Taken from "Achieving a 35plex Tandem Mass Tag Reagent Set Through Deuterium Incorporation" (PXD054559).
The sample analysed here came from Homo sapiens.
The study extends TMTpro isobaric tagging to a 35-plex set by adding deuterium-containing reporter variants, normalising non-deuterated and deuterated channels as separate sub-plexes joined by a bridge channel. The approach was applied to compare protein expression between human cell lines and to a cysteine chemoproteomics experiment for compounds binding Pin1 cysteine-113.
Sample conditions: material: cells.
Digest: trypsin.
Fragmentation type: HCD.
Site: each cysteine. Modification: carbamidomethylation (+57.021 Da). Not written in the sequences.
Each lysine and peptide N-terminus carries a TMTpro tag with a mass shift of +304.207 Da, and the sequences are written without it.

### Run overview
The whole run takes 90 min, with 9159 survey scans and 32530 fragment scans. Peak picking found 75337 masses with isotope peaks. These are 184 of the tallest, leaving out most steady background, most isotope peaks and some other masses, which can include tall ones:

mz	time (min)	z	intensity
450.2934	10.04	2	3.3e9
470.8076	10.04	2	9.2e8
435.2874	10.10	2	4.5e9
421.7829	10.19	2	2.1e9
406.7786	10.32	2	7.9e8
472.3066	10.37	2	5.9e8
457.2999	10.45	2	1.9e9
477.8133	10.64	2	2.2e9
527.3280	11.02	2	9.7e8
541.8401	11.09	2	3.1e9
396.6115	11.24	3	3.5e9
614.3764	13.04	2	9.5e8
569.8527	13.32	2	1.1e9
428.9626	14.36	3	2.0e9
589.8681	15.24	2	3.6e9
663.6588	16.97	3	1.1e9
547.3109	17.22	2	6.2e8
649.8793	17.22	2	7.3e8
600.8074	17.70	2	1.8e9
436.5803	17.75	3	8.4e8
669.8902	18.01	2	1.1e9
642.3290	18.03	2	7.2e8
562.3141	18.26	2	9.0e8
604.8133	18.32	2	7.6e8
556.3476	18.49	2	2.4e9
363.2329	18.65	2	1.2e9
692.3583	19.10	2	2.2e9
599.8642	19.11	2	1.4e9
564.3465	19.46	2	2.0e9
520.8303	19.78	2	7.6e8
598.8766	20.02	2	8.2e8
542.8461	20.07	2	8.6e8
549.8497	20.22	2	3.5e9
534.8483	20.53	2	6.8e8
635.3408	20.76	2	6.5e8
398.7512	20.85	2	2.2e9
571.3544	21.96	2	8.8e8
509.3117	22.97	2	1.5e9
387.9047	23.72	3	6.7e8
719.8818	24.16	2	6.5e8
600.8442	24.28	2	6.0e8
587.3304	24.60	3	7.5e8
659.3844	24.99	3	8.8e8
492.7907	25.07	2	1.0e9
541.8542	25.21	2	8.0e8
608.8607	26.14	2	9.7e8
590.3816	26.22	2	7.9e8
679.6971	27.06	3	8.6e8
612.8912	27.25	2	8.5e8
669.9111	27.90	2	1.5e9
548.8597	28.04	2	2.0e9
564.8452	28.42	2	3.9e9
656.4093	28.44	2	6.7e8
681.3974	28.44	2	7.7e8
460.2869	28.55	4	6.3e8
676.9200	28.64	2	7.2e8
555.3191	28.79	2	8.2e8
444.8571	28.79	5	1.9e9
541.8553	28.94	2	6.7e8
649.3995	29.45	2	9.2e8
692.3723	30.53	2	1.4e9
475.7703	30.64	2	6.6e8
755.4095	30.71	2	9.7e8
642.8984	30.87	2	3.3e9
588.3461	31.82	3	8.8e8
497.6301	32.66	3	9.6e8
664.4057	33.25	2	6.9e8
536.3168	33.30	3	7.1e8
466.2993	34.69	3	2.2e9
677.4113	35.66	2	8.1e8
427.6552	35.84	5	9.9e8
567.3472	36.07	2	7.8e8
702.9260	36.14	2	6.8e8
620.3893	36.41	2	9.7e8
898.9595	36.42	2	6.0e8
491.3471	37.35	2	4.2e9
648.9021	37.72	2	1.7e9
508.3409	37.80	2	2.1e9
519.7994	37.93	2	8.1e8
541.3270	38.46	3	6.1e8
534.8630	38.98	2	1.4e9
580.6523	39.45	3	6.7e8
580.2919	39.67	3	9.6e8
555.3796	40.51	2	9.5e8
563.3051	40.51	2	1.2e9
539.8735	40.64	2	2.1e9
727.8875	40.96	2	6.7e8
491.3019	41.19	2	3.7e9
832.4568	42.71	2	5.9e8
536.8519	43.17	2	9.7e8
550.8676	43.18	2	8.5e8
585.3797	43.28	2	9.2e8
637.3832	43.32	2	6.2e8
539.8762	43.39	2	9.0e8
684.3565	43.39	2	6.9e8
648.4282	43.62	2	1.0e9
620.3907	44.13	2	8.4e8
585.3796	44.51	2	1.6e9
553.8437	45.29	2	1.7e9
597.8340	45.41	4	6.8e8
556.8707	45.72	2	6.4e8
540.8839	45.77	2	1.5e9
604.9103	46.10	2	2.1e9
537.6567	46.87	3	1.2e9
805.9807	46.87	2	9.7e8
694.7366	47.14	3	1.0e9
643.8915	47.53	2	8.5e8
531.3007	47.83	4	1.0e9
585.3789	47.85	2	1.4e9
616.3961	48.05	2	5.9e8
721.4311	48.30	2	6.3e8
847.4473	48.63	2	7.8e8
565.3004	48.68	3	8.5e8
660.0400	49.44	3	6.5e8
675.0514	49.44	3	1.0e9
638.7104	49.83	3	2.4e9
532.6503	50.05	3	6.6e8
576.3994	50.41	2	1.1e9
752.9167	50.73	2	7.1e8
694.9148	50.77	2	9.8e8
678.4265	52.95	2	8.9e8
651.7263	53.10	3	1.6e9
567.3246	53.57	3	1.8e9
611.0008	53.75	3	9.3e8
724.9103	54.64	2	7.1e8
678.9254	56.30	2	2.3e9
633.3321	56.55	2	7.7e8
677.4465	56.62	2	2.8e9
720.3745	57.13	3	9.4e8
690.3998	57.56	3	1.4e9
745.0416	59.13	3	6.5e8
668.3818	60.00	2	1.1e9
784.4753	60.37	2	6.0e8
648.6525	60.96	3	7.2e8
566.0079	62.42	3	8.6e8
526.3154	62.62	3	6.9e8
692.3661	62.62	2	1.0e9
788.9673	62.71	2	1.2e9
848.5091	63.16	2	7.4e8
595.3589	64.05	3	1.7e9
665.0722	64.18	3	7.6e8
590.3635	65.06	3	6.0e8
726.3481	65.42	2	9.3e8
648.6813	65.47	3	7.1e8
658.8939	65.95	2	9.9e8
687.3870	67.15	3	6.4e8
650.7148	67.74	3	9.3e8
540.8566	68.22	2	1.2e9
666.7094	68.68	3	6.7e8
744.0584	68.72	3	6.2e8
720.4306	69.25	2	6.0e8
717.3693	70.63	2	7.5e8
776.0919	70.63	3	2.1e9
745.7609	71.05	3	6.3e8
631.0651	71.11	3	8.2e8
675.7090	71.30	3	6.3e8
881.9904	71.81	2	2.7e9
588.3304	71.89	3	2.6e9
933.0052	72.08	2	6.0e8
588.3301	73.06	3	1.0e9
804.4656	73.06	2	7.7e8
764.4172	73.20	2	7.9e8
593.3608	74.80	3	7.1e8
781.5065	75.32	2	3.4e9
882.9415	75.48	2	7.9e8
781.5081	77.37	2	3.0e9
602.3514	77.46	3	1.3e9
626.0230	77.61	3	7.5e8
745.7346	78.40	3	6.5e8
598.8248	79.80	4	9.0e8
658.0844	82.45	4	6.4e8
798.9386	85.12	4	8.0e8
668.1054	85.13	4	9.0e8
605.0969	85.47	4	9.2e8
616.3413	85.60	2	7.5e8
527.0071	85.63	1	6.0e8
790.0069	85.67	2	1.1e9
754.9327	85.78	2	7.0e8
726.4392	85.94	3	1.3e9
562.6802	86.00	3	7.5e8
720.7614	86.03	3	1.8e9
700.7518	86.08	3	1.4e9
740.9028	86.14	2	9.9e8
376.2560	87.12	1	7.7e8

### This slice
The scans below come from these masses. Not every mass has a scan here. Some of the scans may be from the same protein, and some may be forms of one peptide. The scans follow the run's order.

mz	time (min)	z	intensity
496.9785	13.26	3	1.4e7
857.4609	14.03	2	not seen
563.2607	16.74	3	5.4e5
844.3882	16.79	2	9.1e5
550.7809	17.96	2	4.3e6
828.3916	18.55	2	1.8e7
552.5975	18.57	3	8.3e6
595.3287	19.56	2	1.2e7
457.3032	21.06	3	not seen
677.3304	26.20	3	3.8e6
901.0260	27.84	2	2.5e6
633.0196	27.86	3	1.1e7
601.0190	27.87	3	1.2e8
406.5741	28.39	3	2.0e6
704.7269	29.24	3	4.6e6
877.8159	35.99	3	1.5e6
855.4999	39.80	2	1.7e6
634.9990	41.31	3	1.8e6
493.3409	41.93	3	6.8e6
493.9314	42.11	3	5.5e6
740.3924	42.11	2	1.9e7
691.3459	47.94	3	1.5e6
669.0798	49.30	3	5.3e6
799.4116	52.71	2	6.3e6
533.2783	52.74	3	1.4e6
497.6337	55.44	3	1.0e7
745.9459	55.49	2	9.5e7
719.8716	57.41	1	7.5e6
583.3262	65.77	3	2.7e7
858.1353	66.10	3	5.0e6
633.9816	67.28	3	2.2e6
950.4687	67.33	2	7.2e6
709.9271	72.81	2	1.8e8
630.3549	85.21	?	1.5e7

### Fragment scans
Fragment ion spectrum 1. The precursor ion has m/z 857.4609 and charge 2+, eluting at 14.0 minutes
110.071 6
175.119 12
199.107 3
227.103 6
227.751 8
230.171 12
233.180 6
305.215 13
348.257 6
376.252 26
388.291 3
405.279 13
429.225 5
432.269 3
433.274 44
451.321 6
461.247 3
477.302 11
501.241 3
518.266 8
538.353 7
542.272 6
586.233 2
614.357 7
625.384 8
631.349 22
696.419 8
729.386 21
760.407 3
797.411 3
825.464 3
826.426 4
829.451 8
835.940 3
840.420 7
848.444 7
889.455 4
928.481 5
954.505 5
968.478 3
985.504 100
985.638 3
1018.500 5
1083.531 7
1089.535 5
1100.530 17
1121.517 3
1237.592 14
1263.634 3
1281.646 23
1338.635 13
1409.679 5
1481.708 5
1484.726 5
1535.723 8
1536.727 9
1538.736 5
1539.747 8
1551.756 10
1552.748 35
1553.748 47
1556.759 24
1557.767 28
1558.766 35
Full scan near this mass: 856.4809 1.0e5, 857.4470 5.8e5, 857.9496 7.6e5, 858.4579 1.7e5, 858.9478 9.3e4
Proposed sequence: QPTEEEASSK, confident
Source protein: Splicing factor 3A subunit 1 (SF3A1, Q15459)
What each peak is: 305.215 (cleaved tag), 405.279 (a1), 433.274 (b1), 451.321 (y1), 538.353 (y2), 542.272 (y7++), 586.233 (internal PTEEE), 625.384 (y3), 696.419 (y4), 760.407 (b4), 825.464 (y5), 848.444 (prec-H2O++), 889.455 (b5), 954.505 (y6), 1018.500 (b6), 1089.535 (b7), 1263.634 (y9-H2O), 1281.646 (y9)

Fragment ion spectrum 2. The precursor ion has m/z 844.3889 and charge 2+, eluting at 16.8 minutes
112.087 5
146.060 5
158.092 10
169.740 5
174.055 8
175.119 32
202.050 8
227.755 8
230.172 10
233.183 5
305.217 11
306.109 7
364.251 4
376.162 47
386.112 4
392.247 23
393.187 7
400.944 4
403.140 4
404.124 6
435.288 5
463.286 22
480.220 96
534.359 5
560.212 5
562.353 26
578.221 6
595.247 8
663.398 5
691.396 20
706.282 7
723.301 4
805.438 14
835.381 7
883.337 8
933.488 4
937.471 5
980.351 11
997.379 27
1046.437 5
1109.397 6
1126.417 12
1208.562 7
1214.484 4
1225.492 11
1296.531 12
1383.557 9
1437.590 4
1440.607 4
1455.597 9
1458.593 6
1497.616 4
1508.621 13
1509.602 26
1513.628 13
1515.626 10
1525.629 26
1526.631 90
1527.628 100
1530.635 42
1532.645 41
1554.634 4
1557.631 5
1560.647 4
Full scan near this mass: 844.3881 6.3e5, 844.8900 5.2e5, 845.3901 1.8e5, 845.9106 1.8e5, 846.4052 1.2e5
Proposed sequence: SAVENCQDSW(diox)R, fairly confident
Source protein: 6-phosphogluconate dehydrogenase, decarboxylating (PGD, P52209)
What each peak is: 112.087 (Imm-R-NH3), 158.092 (y1-NH3), 175.119 (y1), 305.217 (cleaved tag), 306.109 (internal SW(diox)), 364.251 (a1), 376.162 (y2-NH3), 386.112 (internal ENC-H2O), 392.247 (b1), 393.187 (y2), 403.140 (internal NCQ), 404.124 (internal ENC), 435.288 (a2), 463.286 (b2), 480.220 (y3), 534.359 (a3), 562.353 (b3), 578.221 (y4-NH3), 595.247 (y4), 663.398 (a4), 691.396 (b4), 706.282 (y5-NH3), 723.301 (y5), 805.438 (b5), 835.381 (prec-H2O++), 883.337 (y6), 980.351 (y7-NH3), 997.379 (y7), 1109.397 (y8-NH3), 1126.417 (y8), 1208.562 (b8), 1225.492 (y9), 1296.531 (y10)

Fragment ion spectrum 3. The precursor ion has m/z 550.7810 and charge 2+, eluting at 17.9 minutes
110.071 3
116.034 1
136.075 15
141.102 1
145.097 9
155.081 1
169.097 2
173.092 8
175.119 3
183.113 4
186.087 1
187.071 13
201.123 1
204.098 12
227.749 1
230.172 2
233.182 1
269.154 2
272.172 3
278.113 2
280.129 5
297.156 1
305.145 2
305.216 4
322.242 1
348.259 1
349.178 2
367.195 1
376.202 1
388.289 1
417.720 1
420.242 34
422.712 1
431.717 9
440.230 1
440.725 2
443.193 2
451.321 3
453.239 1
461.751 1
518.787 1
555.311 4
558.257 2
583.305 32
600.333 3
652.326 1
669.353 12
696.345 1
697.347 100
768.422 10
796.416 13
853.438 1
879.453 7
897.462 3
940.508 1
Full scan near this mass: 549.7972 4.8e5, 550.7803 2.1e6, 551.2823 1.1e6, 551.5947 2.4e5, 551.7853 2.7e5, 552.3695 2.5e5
Proposed sequence: DYNVTAN, fairly confident
Source protein: L-lactate dehydrogenase A chain (LDHA, P00338)
What each peak is: 116.034 (y1-NH3), 136.075 (Imm-Y), 145.097 (internal TA-CO), 155.081 (internal TA-H2O), 173.092 (internal TA), 183.113 (internal VT-H2O), 186.087 (y2-H2O), 187.071 (y2-NH3), 201.123 (internal VT), 204.098 (y2), 278.113 (internal YN), 305.145 (y3), 305.216 (cleaved tag), 420.242 (b1), 555.311 (a2), 583.305 (b2), 669.353 (a3), 697.347 (b3), 768.422 (a4), 796.416 (b4), 879.453 (b5-H2O), 897.462 (b5)

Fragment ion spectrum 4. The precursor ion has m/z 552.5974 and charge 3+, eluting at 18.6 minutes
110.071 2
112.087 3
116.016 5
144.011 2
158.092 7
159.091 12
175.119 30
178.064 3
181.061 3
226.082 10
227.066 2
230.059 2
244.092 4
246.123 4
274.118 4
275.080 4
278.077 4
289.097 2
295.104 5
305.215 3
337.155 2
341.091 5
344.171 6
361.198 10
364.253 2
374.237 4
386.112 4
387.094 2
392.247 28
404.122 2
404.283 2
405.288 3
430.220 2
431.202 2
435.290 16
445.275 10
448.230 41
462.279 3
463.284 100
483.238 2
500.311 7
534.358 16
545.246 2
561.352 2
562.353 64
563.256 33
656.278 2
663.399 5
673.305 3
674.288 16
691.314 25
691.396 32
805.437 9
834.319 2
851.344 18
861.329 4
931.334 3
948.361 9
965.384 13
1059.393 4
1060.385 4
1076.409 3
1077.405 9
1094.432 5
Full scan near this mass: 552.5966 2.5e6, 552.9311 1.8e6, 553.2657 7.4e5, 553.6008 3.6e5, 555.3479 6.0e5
Relative to scan 2, the neutral mass is about 31.99 Da lighter. The peaks in common include that scan's b1, b2, b3, b4, b5 and y1. Moved by the same mass: that scan's y2 to 361.198, y3 to 448.230, y4 to 563.256, y5 to 691.314, y6 to 851.344.
Proposed sequence: SAVENCQDSWR, confident
Source protein: 6-phosphogluconate dehydrogenase, decarboxylating (PGD, P52209)
What each peak is: 112.087 (Imm-R-NH3), 158.092 (y1-NH3), 159.091 (Imm-W), 175.119 (y1), 226.082 (internal EN-H2O), 244.092 (internal EN), 246.123 (internal SW-CO), 274.118 (internal SW), 275.080 (internal NC), 289.097 (internal CQ), 305.215 (cleaved tag), 337.155 (y5-H2O++), 344.171 (y2-NH3), 361.198 (y2), 364.253 (a1), 386.112 (internal ENC-H2O), 392.247 (b1), 404.122 (internal ENC), 430.220 (y3-H2O), 431.202 (y3-NH3), 435.290 (a2), 445.275 (b2-H2O), 448.230 (y3), 463.284 (b2), 534.358 (a3), 545.246 (y4-H2O), 562.353 (b3), 563.256 (y4), 663.399 (a4), 673.305 (y5-H2O), 674.288 (y5-NH3), 691.314 (y5), 691.396 (b4), 805.437 (b5), 834.319 (y6-NH3), 851.344 (y6), 948.361 (y7-NH3), 965.384 (y7), 1076.409 (y8-H2O), 1077.405 (y8-NH3), 1094.432 (y8)

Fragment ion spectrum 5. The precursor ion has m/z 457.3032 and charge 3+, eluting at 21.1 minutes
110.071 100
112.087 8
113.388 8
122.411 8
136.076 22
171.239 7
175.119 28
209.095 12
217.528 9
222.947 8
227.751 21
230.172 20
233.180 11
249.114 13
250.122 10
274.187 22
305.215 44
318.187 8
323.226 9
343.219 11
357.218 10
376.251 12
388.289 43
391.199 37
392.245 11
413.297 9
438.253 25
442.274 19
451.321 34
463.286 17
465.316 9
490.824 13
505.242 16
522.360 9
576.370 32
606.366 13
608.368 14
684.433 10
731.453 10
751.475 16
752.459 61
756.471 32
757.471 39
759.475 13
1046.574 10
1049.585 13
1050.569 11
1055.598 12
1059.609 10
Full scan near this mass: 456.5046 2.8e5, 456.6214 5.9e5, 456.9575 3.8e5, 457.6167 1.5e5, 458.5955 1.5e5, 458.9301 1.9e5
Proposed sequence: not identified

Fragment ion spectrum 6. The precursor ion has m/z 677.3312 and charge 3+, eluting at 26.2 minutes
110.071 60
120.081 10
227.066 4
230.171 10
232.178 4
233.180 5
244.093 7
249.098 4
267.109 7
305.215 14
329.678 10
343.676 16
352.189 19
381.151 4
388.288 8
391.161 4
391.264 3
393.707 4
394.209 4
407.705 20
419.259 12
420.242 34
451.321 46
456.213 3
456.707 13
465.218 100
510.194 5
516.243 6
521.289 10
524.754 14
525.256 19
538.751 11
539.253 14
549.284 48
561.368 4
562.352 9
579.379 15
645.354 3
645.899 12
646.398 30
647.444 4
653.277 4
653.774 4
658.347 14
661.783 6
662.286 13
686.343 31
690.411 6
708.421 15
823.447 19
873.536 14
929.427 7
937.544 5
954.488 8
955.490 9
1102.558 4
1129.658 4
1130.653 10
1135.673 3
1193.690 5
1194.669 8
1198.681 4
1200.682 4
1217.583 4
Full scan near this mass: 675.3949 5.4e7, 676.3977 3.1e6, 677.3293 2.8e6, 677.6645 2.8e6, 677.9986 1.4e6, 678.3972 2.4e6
Proposed sequence: DEHQDFMDEQK, confident
Source protein: Small ribosomal subunit protein mS33 (MRPS33, Q9Y291)
What each peak is: 110.071 (Imm-H), 120.081 (Imm-F), 244.093 (internal QD), 249.098 (internal EH-H2O), 267.109 (internal EH), 305.215 (cleaved tag), 343.676 (b3++), 381.151 (internal HQD), 391.161 (internal QDF), 407.705 (b4++), 420.242 (b1), 451.321 (y1), 456.213 (b5-H2O++), 456.707 (b5-NH3++), 465.218 (b5++), 510.194 (internal EHQD), 521.289 (a2), 538.751 (b6++), 539.253 (b6++ isotope), 549.284 (b2), 561.368 (y2-H2O), 562.352 (y2-NH3), 579.379 (y2), 653.277 (b8-NH3++), 653.774 (b8-NH3++ isotope), 658.347 (a3), 661.783 (b8++), 686.343 (b3), 690.411 (y3-H2O), 708.421 (y3), 823.447 (y4), 929.427 (b5), 954.488 (y5)

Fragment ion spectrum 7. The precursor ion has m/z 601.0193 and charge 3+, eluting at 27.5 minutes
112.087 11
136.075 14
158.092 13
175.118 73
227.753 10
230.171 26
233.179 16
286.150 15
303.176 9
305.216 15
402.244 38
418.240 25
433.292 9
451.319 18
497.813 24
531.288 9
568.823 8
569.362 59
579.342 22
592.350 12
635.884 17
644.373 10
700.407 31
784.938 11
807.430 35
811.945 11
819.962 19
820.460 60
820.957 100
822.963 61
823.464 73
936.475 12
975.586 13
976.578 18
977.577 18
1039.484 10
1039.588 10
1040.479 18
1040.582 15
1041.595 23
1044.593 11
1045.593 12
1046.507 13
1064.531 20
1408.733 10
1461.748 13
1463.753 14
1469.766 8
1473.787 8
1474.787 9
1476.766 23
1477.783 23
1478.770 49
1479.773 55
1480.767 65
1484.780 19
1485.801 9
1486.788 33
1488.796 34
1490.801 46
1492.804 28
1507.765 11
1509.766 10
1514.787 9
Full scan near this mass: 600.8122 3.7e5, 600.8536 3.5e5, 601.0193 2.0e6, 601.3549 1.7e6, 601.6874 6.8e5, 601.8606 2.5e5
Proposed sequence: KQEYLEVQR, confident
Source protein: Hepatocyte growth factor-regulated tyrosine kinase substrate (HGS, O14964)
What each peak is: 112.087 (Imm-R-NH3), 136.075 (Imm-Y), 158.092 (y1-NH3), 175.118 (y1), 286.150 (y2-NH3), 303.176 (y2), 305.216 (cleaved tag), 402.244 (y3), 433.292 (b2++), 497.813 (b3++), 531.288 (y4), 579.342 (b4++), 635.884 (b5++), 644.373 (y5), 700.407 (b6++), 807.430 (y6), 936.475 (y7), 977.577 (b3-NH3), 1064.531 (y8)

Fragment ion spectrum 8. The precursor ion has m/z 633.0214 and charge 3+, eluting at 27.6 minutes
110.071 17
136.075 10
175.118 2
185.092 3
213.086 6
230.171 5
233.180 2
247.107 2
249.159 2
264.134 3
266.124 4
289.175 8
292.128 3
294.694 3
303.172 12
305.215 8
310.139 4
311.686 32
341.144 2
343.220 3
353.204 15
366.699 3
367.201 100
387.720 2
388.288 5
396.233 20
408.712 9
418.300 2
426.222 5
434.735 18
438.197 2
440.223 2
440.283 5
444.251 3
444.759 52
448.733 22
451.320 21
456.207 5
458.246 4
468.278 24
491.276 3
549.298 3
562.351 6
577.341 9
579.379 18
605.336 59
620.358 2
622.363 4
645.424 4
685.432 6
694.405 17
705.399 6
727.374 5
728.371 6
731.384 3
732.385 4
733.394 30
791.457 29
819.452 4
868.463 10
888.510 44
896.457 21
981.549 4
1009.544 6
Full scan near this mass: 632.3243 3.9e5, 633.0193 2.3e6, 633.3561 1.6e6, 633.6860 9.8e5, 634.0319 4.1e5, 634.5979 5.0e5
Proposed sequence: YHQYIPPDQK, confident
Source protein: Myocardin-related transcription factor A (MRTFA, Q969V6) (or a close relative)
What each peak is: 110.071 (Imm-H), 136.075 (Imm-Y), 185.092 (internal PD-CO), 213.086 (internal PD), 264.134 (internal QY-CO), 266.124 (internal HQ), 292.128 (internal QY), 303.172 (b2++), 305.215 (cleaved tag), 310.139 (internal PPD), 341.144 (internal PDQ), 367.201 (b3++), 387.720 (y4-NH3++), 396.233 (y4++), 438.197 (internal PPDQ), 440.223 (b4-NH3++), 440.283 (a1), 444.759 (y5++), 448.733 (b4++), 451.320 (y1), 468.278 (b1), 562.351 (y2-NH3), 577.341 (a2), 579.379 (y2), 605.336 (b2), 694.405 (y3), 705.399 (a3), 733.394 (b3), 791.457 (y4), 868.463 (a4), 888.510 (y5), 896.457 (b4), 981.549 (a5), 1009.544 (b5)

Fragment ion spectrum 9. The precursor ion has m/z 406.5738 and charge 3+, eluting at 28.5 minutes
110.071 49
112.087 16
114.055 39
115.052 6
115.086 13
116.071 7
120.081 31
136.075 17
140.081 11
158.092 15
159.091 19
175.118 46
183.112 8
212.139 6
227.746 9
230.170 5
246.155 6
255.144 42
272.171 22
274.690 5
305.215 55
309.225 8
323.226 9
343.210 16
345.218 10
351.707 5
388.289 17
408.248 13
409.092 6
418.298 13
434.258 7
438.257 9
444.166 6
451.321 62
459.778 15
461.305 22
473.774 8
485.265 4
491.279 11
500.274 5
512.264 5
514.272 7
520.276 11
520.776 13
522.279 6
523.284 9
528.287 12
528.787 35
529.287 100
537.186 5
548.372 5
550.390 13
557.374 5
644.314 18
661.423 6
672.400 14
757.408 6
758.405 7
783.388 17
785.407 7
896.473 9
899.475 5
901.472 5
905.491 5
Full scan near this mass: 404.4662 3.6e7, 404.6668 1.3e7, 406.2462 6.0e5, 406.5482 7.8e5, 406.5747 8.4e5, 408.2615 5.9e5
Proposed sequence: LRDWAPR, confident
Source protein: Guanidinoacetate N-methyltransferase (GAMT, Q14353)
What each peak is: 112.087 (Imm-R-NH3), 158.092 (y1-NH3), 159.091 (Imm-W), 175.118 (y1), 255.144 (y2-NH3), 272.171 (y2), 305.215 (cleaved tag), 343.210 (y3), 345.218 (b3++), 418.298 (b1), 438.257 (b4++), 473.774 (b5++), 512.264 (y4-NH3), 529.287 (y4), 557.374 (b2-NH3), 644.314 (y5), 672.400 (b3-NH3), 783.388 (y6-NH3)

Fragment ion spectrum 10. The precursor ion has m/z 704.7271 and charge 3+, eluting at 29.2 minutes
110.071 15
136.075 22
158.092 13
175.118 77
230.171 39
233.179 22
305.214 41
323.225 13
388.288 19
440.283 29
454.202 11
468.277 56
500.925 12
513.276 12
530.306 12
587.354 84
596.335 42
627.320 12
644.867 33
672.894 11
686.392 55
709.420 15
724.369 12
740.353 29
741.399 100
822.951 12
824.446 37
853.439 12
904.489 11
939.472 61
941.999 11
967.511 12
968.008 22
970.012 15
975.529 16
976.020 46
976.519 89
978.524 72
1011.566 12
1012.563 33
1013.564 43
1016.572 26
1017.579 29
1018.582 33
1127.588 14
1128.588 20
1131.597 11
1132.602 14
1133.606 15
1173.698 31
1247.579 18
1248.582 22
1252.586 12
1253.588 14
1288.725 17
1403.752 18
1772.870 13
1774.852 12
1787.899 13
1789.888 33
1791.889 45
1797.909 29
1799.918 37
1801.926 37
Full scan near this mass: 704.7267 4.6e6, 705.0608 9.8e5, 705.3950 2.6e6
Proposed sequence: YQIDDKPNNQIR, confident
Source protein: Large ribosomal subunit protein mL65 (MRPS30, Q9NP92)
What each peak is: 136.075 (Imm-Y), 158.092 (y1-NH3), 175.118 (y1), 305.214 (cleaved tag), 440.283 (a1), 454.202 (internal PNNQ), 468.277 (b1), 513.276 (y4-NH3), 530.306 (y4), 587.354 (y7++), 596.335 (b2), 627.320 (y5-NH3), 644.867 (y8++), 686.392 (b6++), 709.420 (b3), 724.369 (y6-NH3), 741.399 (y6), 822.951 (y11++), 824.446 (b4), 939.472 (b5), 1173.698 (y7), 1288.725 (y8), 1403.752 (y9)

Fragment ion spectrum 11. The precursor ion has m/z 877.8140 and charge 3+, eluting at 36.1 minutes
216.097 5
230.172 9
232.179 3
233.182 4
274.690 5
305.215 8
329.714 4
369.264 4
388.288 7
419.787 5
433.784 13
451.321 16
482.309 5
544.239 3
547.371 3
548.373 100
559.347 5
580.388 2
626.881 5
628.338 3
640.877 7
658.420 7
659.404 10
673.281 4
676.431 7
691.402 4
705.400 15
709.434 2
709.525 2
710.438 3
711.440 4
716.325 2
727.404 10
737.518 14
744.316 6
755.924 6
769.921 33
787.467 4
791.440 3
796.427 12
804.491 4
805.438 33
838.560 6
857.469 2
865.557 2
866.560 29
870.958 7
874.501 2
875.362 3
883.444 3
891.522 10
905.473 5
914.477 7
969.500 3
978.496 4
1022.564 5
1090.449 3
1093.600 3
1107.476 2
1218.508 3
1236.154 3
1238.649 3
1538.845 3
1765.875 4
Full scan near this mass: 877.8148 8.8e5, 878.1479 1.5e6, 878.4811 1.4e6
Proposed sequence: KEPPGYEEAMSQQPK, confident
Source protein: Myocardin-related transcription factor A (MRTFA, Q969V6)
What each peak is: 216.097 (internal SQ), 274.690 (y2++), 305.215 (cleaved tag), 369.264 (b1++), 433.784 (b2++), 451.321 (y1), 482.309 (b3++), 544.239 (internal PPGYE), 548.373 (y2), 559.347 (b5++), 640.877 (b6++), 658.420 (y3-H2O), 659.404 (y3-NH3), 673.281 (internal PPGYEE), 676.431 (y3), 705.400 (b7++), 709.525 (a1), 737.518 (b1), 769.921 (b8++), 787.467 (y4-NH3), 796.427 (b9-H2O++), 804.491 (y4), 805.438 (b9++), 838.560 (a2), 866.560 (b2), 870.958 (b10++), 874.501 (y5-NH3), 883.444 (y13++), 891.522 (y5), 905.473 (b11-H2O++), 914.477 (b11++), 969.500 (b12-H2O++), 1022.564 (y6), 1093.600 (y7), 1538.845 (b8), 1765.875 (y13)

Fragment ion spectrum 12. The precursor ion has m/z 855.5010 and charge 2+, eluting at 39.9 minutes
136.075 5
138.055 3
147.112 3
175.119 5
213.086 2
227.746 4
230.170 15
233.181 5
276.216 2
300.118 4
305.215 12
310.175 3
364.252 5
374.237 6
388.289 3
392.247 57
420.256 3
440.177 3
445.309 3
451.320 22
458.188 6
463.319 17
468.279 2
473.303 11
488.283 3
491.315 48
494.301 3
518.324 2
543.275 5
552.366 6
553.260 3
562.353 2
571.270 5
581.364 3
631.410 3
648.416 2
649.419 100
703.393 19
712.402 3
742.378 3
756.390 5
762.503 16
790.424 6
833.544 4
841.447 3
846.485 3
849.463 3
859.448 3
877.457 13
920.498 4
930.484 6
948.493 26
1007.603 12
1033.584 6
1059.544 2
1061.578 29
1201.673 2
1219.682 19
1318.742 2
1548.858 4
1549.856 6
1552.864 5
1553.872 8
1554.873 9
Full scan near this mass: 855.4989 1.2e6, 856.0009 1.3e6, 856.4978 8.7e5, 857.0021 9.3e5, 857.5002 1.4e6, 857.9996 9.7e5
Proposed sequence: SVPDSSALPTK, confident
Source protein: FH1/FH2 domain-containing protein 1 (FHOD1, Q9Y613)
What each peak is: 213.086 (internal PD), 300.118 (internal PDS), 305.215 (cleaved tag), 364.252 (a1), 392.247 (b1), 451.320 (y1), 458.188 (internal PDSSA), 463.319 (a2), 473.303 (b2-H2O), 491.315 (b2), 552.366 (y2), 571.270 (internal PDSSAL), 631.410 (y3-H2O), 649.419 (y3), 703.393 (b4), 762.503 (y4), 790.424 (b5), 833.544 (y5), 846.485 (prec-H2O++), 849.463 (a6), 859.448 (b6-H2O), 877.457 (b6), 920.498 (a7), 930.484 (b7-H2O), 948.493 (b7), 1007.603 (y7), 1033.584 (a8), 1061.578 (b8), 1201.673 (y9-H2O), 1219.682 (y9), 1318.742 (y10)

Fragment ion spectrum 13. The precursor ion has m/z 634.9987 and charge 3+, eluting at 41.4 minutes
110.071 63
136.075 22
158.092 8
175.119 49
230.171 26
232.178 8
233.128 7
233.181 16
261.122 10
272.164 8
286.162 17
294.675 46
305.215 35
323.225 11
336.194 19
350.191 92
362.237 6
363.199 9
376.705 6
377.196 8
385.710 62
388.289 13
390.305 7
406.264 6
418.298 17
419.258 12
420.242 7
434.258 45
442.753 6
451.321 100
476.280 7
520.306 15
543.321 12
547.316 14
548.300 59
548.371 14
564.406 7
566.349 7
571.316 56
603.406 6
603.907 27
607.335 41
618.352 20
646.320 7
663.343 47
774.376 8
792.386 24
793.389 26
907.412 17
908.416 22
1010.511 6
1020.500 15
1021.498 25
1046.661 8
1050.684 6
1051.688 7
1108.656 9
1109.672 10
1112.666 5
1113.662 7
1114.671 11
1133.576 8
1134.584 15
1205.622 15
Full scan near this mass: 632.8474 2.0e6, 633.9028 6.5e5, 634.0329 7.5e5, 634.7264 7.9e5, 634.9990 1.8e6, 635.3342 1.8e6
Proposed sequence: EHQALLDEPYLDR, confident
Source protein: Histone deacetylase 4 (HDAC4, P56524)
What each peak is: 110.071 (Imm-H), 136.075 (Imm-Y), 158.092 (y1-NH3), 175.119 (y1), 233.128 (internal PY-CO), 261.122 (internal PY), 286.162 (b2++), 305.215 (cleaved tag), 350.191 (b3++), 376.705 (b4-H2O++), 377.196 (b4-NH3++), 385.710 (b4++), 406.264 (a1), 434.258 (b1), 543.321 (a2), 571.316 (b2), 646.320 (y5-NH3), 663.343 (y5), 774.376 (y6-H2O), 792.386 (y6), 907.412 (y7), 1020.500 (y8), 1133.576 (y9)

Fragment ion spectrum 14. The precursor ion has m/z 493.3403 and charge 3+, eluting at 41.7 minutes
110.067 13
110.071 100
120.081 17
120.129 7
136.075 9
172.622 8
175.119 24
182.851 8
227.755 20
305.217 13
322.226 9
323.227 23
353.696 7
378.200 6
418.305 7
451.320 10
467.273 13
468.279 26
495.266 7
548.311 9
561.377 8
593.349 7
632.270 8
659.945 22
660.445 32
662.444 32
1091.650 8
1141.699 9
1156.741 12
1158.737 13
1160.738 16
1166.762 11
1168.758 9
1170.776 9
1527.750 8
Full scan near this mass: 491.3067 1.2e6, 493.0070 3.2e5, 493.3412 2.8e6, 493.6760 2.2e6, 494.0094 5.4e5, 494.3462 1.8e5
Proposed sequence: unidentified

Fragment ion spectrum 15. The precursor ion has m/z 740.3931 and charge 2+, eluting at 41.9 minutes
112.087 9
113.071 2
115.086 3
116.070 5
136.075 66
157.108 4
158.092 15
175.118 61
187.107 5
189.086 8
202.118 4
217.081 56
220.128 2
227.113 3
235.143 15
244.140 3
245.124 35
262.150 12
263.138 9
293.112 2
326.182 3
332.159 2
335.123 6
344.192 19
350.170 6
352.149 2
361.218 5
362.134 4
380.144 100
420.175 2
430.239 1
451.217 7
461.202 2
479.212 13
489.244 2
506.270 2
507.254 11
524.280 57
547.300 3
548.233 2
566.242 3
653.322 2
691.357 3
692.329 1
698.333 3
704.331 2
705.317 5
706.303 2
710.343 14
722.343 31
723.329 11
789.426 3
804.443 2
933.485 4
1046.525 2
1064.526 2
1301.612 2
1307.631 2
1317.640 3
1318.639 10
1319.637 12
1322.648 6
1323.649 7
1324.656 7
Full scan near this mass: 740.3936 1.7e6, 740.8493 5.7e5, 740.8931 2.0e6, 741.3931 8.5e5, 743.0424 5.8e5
Proposed sequence: EQELEMLQR, fairly confident
Source protein: Splicing factor Cactin (CACTIN, Q8WUQ7)
What each peak is: 112.087 (Imm-R-NH3), 157.108 (y1-H2O), 158.092 (y1-NH3), 175.118 (y1), 547.300 (y4), 691.357 (b3), 789.426 (y6), 804.443 (b4), 933.485 (b5), 1046.525 (y8), 1064.526 (b6)

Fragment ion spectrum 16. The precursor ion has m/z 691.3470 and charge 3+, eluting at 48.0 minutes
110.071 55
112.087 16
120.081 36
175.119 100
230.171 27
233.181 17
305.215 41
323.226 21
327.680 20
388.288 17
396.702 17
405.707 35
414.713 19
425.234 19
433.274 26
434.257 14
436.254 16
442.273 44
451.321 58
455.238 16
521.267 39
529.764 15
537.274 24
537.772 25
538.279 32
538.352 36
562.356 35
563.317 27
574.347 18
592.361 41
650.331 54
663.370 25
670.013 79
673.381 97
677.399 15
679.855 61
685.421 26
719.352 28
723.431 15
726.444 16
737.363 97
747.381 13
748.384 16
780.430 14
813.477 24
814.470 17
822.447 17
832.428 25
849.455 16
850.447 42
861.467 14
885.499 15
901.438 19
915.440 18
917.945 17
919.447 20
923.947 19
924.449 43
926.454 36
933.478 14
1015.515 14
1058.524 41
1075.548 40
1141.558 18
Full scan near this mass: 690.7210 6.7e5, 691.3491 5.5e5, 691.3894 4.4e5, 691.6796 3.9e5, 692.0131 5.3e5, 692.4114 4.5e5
Proposed sequence: TEDSLM(ox)PEEEFLRR, fairly confident
Source protein: Splicing factor 3A subunit 1 (SF3A1, Q15459)
What each peak is: 112.087 (Imm-R-NH3), 120.081 (Imm-F), 175.119 (y1), 305.215 (cleaved tag), 425.234 (y6++), 529.764 (y8-NH3++), 538.279 (y8++), 574.347 (y4-NH3), 650.331 (b3), 670.013 (prec-CH4SO+++), 719.352 (b4-H2O), 737.363 (b4), 822.447 (a5), 832.428 (b5-H2O), 849.455 (y6), 850.447 (b5), 933.478 (b6-CH4SO), 1058.524 (y8-NH3), 1075.548 (y8)

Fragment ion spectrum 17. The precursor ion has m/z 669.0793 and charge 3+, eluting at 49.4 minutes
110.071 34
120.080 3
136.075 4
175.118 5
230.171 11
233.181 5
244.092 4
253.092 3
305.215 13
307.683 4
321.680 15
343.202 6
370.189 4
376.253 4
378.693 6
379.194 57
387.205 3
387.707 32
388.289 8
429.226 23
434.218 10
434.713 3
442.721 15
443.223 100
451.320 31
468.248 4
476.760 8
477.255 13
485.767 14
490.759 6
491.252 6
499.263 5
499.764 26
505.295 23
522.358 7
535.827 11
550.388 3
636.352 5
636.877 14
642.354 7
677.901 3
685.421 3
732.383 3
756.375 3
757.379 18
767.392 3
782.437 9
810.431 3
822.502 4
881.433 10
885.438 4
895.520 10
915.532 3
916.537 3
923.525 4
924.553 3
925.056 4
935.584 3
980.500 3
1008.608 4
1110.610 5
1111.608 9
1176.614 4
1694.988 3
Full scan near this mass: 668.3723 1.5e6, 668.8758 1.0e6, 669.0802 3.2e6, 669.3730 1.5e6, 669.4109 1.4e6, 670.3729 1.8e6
Proposed sequence: KFADIGNTVK, fairly confident
Source protein: Uridine 5'-monophosphate synthase (UMPS, P11172)
What each peak is: 120.080 (Imm-F), 305.215 (cleaved tag), 451.320 (y1), 535.827 (b4++), 550.388 (y2), 677.901 (b7++), 822.502 (y5), 935.584 (y6)

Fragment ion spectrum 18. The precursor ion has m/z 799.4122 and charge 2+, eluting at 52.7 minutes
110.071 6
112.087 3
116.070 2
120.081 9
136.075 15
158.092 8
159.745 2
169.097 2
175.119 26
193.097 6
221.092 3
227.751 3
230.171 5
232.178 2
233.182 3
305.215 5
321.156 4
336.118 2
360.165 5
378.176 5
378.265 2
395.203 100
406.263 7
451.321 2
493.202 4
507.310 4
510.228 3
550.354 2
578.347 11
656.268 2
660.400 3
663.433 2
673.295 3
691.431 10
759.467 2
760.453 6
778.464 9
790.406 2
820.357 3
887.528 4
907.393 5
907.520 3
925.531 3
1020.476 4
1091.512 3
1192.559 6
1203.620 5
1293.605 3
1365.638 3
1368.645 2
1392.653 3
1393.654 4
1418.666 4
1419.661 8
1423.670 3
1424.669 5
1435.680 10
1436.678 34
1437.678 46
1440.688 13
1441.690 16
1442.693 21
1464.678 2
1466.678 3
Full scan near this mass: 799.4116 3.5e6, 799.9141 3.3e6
Proposed sequence: TTALSFYDGYR, confident
Source protein: 6-phosphogluconate dehydrogenase, decarboxylating (PGD, P52209)
What each peak is: 112.087 (Imm-R-NH3), 120.081 (Imm-F), 136.075 (Imm-Y), 158.092 (y1-NH3), 175.119 (y1), 193.097 (internal GY-CO), 221.092 (internal GY), 305.215 (cleaved tag), 321.156 (y2-NH3), 336.118 (internal YDG), 378.176 (y3-NH3), 378.265 (a1), 395.203 (y3), 406.263 (b1), 493.202 (y4-NH3), 507.310 (b2), 510.228 (y4), 550.354 (a3), 578.347 (b3), 656.268 (y5-NH3), 663.433 (a4), 673.295 (y5), 691.431 (b4), 760.453 (b5-H2O), 778.464 (b5), 790.406 (prec-H2O++), 820.357 (y6), 907.393 (y7), 907.520 (b6-H2O), 925.531 (b6), 1020.476 (y8), 1091.512 (y9), 1192.559 (y10), 1203.620 (b8)

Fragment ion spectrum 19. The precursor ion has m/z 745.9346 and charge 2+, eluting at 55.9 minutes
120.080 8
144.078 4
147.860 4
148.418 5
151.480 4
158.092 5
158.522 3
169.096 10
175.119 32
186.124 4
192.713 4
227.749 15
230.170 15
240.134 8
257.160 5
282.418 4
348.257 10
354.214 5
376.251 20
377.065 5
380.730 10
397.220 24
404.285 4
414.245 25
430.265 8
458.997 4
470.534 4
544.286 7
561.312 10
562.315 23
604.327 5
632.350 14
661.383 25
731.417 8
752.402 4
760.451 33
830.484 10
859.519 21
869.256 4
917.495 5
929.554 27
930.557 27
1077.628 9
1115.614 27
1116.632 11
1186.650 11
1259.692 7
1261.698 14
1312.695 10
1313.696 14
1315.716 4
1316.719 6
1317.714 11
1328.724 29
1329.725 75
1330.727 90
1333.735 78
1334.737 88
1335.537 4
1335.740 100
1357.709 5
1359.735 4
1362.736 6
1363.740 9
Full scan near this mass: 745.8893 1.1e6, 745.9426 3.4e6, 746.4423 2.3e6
Proposed sequence: AGEVVVAFPAAR, confident
Source protein: Myocardin-related transcription factor A (MRTFA, Q969V6)
What each peak is: 120.080 (Imm-F), 158.092 (y1-NH3), 175.119 (y1), 240.134 (internal PAA), 348.257 (a1), 376.251 (b1), 397.220 (y4-NH3), 414.245 (y4), 544.286 (y5-NH3), 561.312 (y5), 562.315 (b3), 632.350 (y6), 661.383 (b4), 731.417 (y7), 760.451 (b5), 830.484 (y8), 859.519 (b6), 929.554 (y9), 930.557 (b7), 1077.628 (b8), 1115.614 (y11)

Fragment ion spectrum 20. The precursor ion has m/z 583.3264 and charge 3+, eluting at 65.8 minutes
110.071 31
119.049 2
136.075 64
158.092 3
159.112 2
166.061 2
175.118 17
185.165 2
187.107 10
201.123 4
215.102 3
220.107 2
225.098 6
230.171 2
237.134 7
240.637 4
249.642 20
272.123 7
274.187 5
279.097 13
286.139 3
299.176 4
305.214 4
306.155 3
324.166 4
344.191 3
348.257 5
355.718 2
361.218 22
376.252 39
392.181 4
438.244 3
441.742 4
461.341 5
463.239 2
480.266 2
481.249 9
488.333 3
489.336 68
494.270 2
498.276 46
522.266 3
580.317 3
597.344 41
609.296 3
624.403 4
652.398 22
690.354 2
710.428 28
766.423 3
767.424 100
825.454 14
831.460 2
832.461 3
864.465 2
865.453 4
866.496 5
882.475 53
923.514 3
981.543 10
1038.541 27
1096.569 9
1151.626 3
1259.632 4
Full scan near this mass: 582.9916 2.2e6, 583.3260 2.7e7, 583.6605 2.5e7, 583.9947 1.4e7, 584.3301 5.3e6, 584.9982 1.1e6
Proposed sequence: ALYDVGDIVHSVR, confident
Source protein: Lysine-specific demethylase 3A (KDM3A, Q9Y4C1)
What each peak is: 110.071 (Imm-H), 136.075 (Imm-Y), 158.092 (y1-NH3), 159.112 (internal SV-CO), 175.118 (y1), 187.107 (internal SV), 215.102 (internal DV), 225.098 (internal HS), 237.134 (internal VH), 240.637 (y4-H2O++), 249.642 (y4++), 272.123 (internal DVG), 274.187 (y2), 279.097 (internal YD), 286.139 (internal GDI), 299.176 (y5++), 305.214 (cleaved tag), 306.155 (internal VHS-H2O), 324.166 (internal VHS), 344.191 (y3-NH3), 348.257 (a1), 355.718 (y6++), 361.218 (y3), 376.252 (b1), 392.181 (internal LYD), 441.742 (y8++), 461.341 (a2), 480.266 (y4-H2O), 481.249 (y4-NH3), 489.336 (b2), 498.276 (y4), 580.317 (y5-NH3), 597.344 (y5), 624.403 (a3), 652.398 (b3), 710.428 (y6), 767.424 (b4), 825.454 (y7), 864.465 (y8-H2O), 865.453 (y8-NH3), 866.496 (b5), 882.475 (y8), 923.514 (b6), 981.543 (y9), 1038.541 (b7), 1096.569 (y10), 1151.626 (b8), 1259.632 (y11)

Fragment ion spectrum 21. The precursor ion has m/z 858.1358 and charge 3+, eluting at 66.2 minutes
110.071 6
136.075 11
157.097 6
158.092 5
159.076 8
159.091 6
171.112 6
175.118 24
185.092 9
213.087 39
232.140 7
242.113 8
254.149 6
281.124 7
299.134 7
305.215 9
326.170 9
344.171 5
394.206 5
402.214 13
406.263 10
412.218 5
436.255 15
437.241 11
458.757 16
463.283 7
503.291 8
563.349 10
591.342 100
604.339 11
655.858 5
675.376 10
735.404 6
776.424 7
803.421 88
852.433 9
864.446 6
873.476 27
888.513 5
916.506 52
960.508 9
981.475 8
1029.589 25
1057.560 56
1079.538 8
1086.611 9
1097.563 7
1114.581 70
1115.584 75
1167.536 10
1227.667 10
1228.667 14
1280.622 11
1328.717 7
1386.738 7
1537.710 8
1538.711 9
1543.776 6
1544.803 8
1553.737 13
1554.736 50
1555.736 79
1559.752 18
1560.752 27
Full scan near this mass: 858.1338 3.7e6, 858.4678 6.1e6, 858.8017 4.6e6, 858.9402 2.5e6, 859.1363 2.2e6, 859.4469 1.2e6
Proposed sequence: TGQPDLLGTGTLGPSPTATGTLGR, confident
Source protein: Protein eva-1 homolog B (EVA1B, Q9NVM1)
What each peak is: 157.097 (internal PS-CO), 158.092 (y1-NH3), 159.076 (internal GT), 171.112 (internal LG), 175.118 (y1), 185.092 (internal PS), 213.087 (internal PD), 232.140 (y2), 242.113 (internal GPS), 305.215 (cleaved tag), 326.170 (internal PDL), 406.263 (b1), 437.241 (y9++), 463.283 (b2), 503.291 (y5), 563.349 (a3), 591.342 (b3), 604.339 (y6), 655.858 (y14-H2O++), 675.376 (y7), 776.424 (y8), 803.421 (b5), 873.476 (y9), 888.513 (a6), 916.506 (b6), 960.508 (y10), 1029.589 (b7), 1057.560 (y11), 1086.611 (b8), 1097.563 (y12-NH3), 1114.581 (y12), 1115.584 (y12 isotope), 1227.667 (y13), 1228.667 (y13 isotope), 1328.717 (y14)

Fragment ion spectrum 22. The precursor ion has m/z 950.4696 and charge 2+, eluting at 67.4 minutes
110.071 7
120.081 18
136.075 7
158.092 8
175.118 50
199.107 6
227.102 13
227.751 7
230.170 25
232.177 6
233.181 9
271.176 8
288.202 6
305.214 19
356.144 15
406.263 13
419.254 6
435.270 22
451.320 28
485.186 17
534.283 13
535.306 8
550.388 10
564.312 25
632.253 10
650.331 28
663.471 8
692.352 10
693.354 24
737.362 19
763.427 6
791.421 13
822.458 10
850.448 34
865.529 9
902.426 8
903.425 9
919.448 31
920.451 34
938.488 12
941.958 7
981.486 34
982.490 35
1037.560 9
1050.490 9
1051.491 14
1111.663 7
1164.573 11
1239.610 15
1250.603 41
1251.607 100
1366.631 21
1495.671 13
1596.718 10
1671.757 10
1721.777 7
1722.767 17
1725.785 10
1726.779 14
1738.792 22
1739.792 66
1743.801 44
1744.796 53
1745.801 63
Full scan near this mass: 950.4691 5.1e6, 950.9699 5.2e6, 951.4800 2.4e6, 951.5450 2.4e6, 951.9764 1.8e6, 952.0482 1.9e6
Compared with scan 16, the neutral mass is about 172.09 Da lighter. The peaks in common include scan 16's b3, b4, b5 and y1.
Proposed sequence: TEDSLMPEEEFLR, confident
Source protein: Splicing factor 3A subunit 1 (SF3A1, Q15459)
What each peak is: 120.081 (Imm-F), 158.092 (y1-NH3), 175.118 (y1), 271.176 (y2-NH3), 288.202 (y2), 305.214 (cleaved tag), 356.144 (internal PEE), 406.263 (b1), 435.270 (y3), 485.186 (internal PEEE), 535.306 (b2), 564.312 (y4), 632.253 (internal PEEEF), 650.331 (b3), 693.354 (y5), 737.362 (b4), 850.448 (b5), 902.426 (y7-NH3), 903.425 (y7-NH3 isotope), 919.448 (y7), 920.451 (y7 isotope), 941.958 (prec-NH3++), 981.486 (b6), 982.490 (b6 isotope), 1050.490 (y8), 1250.603 (y10)

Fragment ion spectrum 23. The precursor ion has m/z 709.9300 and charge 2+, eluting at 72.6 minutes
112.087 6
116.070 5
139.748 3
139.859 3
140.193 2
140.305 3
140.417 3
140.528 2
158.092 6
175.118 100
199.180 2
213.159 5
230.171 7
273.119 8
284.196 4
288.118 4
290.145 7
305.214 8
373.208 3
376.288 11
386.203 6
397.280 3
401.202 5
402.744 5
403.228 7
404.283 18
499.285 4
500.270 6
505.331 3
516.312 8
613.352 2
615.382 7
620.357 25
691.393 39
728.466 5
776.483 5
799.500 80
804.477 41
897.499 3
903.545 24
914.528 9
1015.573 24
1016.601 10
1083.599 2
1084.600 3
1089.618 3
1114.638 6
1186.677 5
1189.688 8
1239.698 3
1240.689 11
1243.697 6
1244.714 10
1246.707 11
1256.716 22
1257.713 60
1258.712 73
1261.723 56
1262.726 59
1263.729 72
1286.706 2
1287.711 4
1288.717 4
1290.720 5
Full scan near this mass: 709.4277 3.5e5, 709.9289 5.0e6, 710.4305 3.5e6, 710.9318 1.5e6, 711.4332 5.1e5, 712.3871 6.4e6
Proposed sequence: VTDAIVLLDR, confident
Source protein: Uridine 5'-monophosphate synthase (UMPS, P11172)
What each peak is: 112.087 (Imm-R-NH3), 158.092 (y1-NH3), 175.118 (y1), 213.159 (internal IV), 273.119 (y2-NH3), 284.196 (internal AIV), 288.118 (internal TDA), 290.145 (y2), 305.214 (cleaved tag), 376.288 (a1), 386.203 (y3-NH3), 397.280 (internal AIVL), 401.202 (internal TDAI), 403.228 (y3), 404.283 (b1), 499.285 (y4-NH3), 505.331 (b2), 516.312 (y4), 615.382 (y5), 620.357 (b3), 691.393 (b4), 728.466 (y6), 776.483 (a5), 799.500 (y7), 804.477 (b5), 897.499 (y8-NH3), 903.545 (b6), 914.528 (y8), 1015.573 (y9)

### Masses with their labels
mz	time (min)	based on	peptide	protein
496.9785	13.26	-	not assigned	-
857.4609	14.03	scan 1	QPTEEEASSK	SF3A1
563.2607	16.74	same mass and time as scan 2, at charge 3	SAVENCQDSW(diox)R	PGD
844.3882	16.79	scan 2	SAVENCQDSW(diox)R	PGD
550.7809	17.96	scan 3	DYNVTAN	LDHA
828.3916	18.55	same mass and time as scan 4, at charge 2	SAVENCQDSWR	PGD
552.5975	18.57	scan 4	SAVENCQDSWR	PGD
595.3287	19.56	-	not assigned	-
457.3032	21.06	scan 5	not assigned	-
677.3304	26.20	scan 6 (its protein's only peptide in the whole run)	DEHQDFMDEQK	MRPS33 (rests on one peptide)
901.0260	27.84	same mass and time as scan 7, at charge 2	KQEYLEVQR	HGS
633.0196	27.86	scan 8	YHQYIPPDQK	MRTFA (or a close relative)
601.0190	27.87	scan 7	KQEYLEVQR	HGS
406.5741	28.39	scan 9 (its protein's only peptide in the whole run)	LRDWAPR	GAMT (rests on one peptide)
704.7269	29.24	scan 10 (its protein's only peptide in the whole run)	YQIDDKPNNQIR	MRPS30 (rests on one peptide)
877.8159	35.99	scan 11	KEPPGYEEAMSQQPK	MRTFA
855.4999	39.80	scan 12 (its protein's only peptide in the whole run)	SVPDSSALPTK	FHOD1 (rests on one peptide)
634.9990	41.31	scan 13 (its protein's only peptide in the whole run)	EHQALLDEPYLDR	HDAC4 (rests on one peptide)
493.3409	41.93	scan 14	not assigned	-
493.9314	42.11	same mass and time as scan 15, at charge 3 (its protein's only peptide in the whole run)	EQELEMLQR	CACTIN (rests on one peptide)
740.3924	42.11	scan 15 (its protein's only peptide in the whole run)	EQELEMLQR	CACTIN (rests on one peptide)
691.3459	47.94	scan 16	TEDSLM(ox)PEEEFLRR	SF3A1
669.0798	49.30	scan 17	KFADIGNTVK	UMPS
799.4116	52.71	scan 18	TTALSFYDGYR	PGD
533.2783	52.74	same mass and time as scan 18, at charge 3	TTALSFYDGYR	PGD
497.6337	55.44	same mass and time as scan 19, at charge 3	AGEVVVAFPAAR	MRTFA
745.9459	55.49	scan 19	AGEVVVAFPAAR	MRTFA
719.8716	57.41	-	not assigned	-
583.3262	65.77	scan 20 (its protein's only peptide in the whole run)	ALYDVGDIVHSVR	KDM3A (rests on one peptide)
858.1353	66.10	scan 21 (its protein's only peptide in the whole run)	TGQPDLLGTGTLGPSPTATGTLGR	EVA1B (rests on one peptide)
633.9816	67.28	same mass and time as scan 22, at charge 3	TEDSLMPEEEFLR	SF3A1
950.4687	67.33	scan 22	TEDSLMPEEEFLR	SF3A1
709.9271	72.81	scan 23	VTDAIVLLDR	UMPS
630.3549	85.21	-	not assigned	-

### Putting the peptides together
- Scans 1, 16 and 22: 3 peptides of Splicing factor 3A subunit 1 (SF3A1, Q15459). These scans cover residues 21-30 and 687-700 of its 793 residues.
- Scans 2, 4 and 18: 2 peptides of 6-phosphogluconate dehydrogenase, decarboxylating (PGD, P52209). These scans cover residues 397-407 and 424-434 of its 483 residues.
- Scans 8, 11 and 19: 3 peptides of Myocardin-related transcription factor A (MRTFA, Q969V6). These scans cover residues 238-247, 403-414 and 723-737 of its 931 residues. 1 of the peptides could also come from a close relative.
- Scans 17 and 23: 2 peptides of Uridine 5'-monophosphate synthase (UMPS, P11172). These scans cover residues 146-155 and 314-323 of its 480 residues.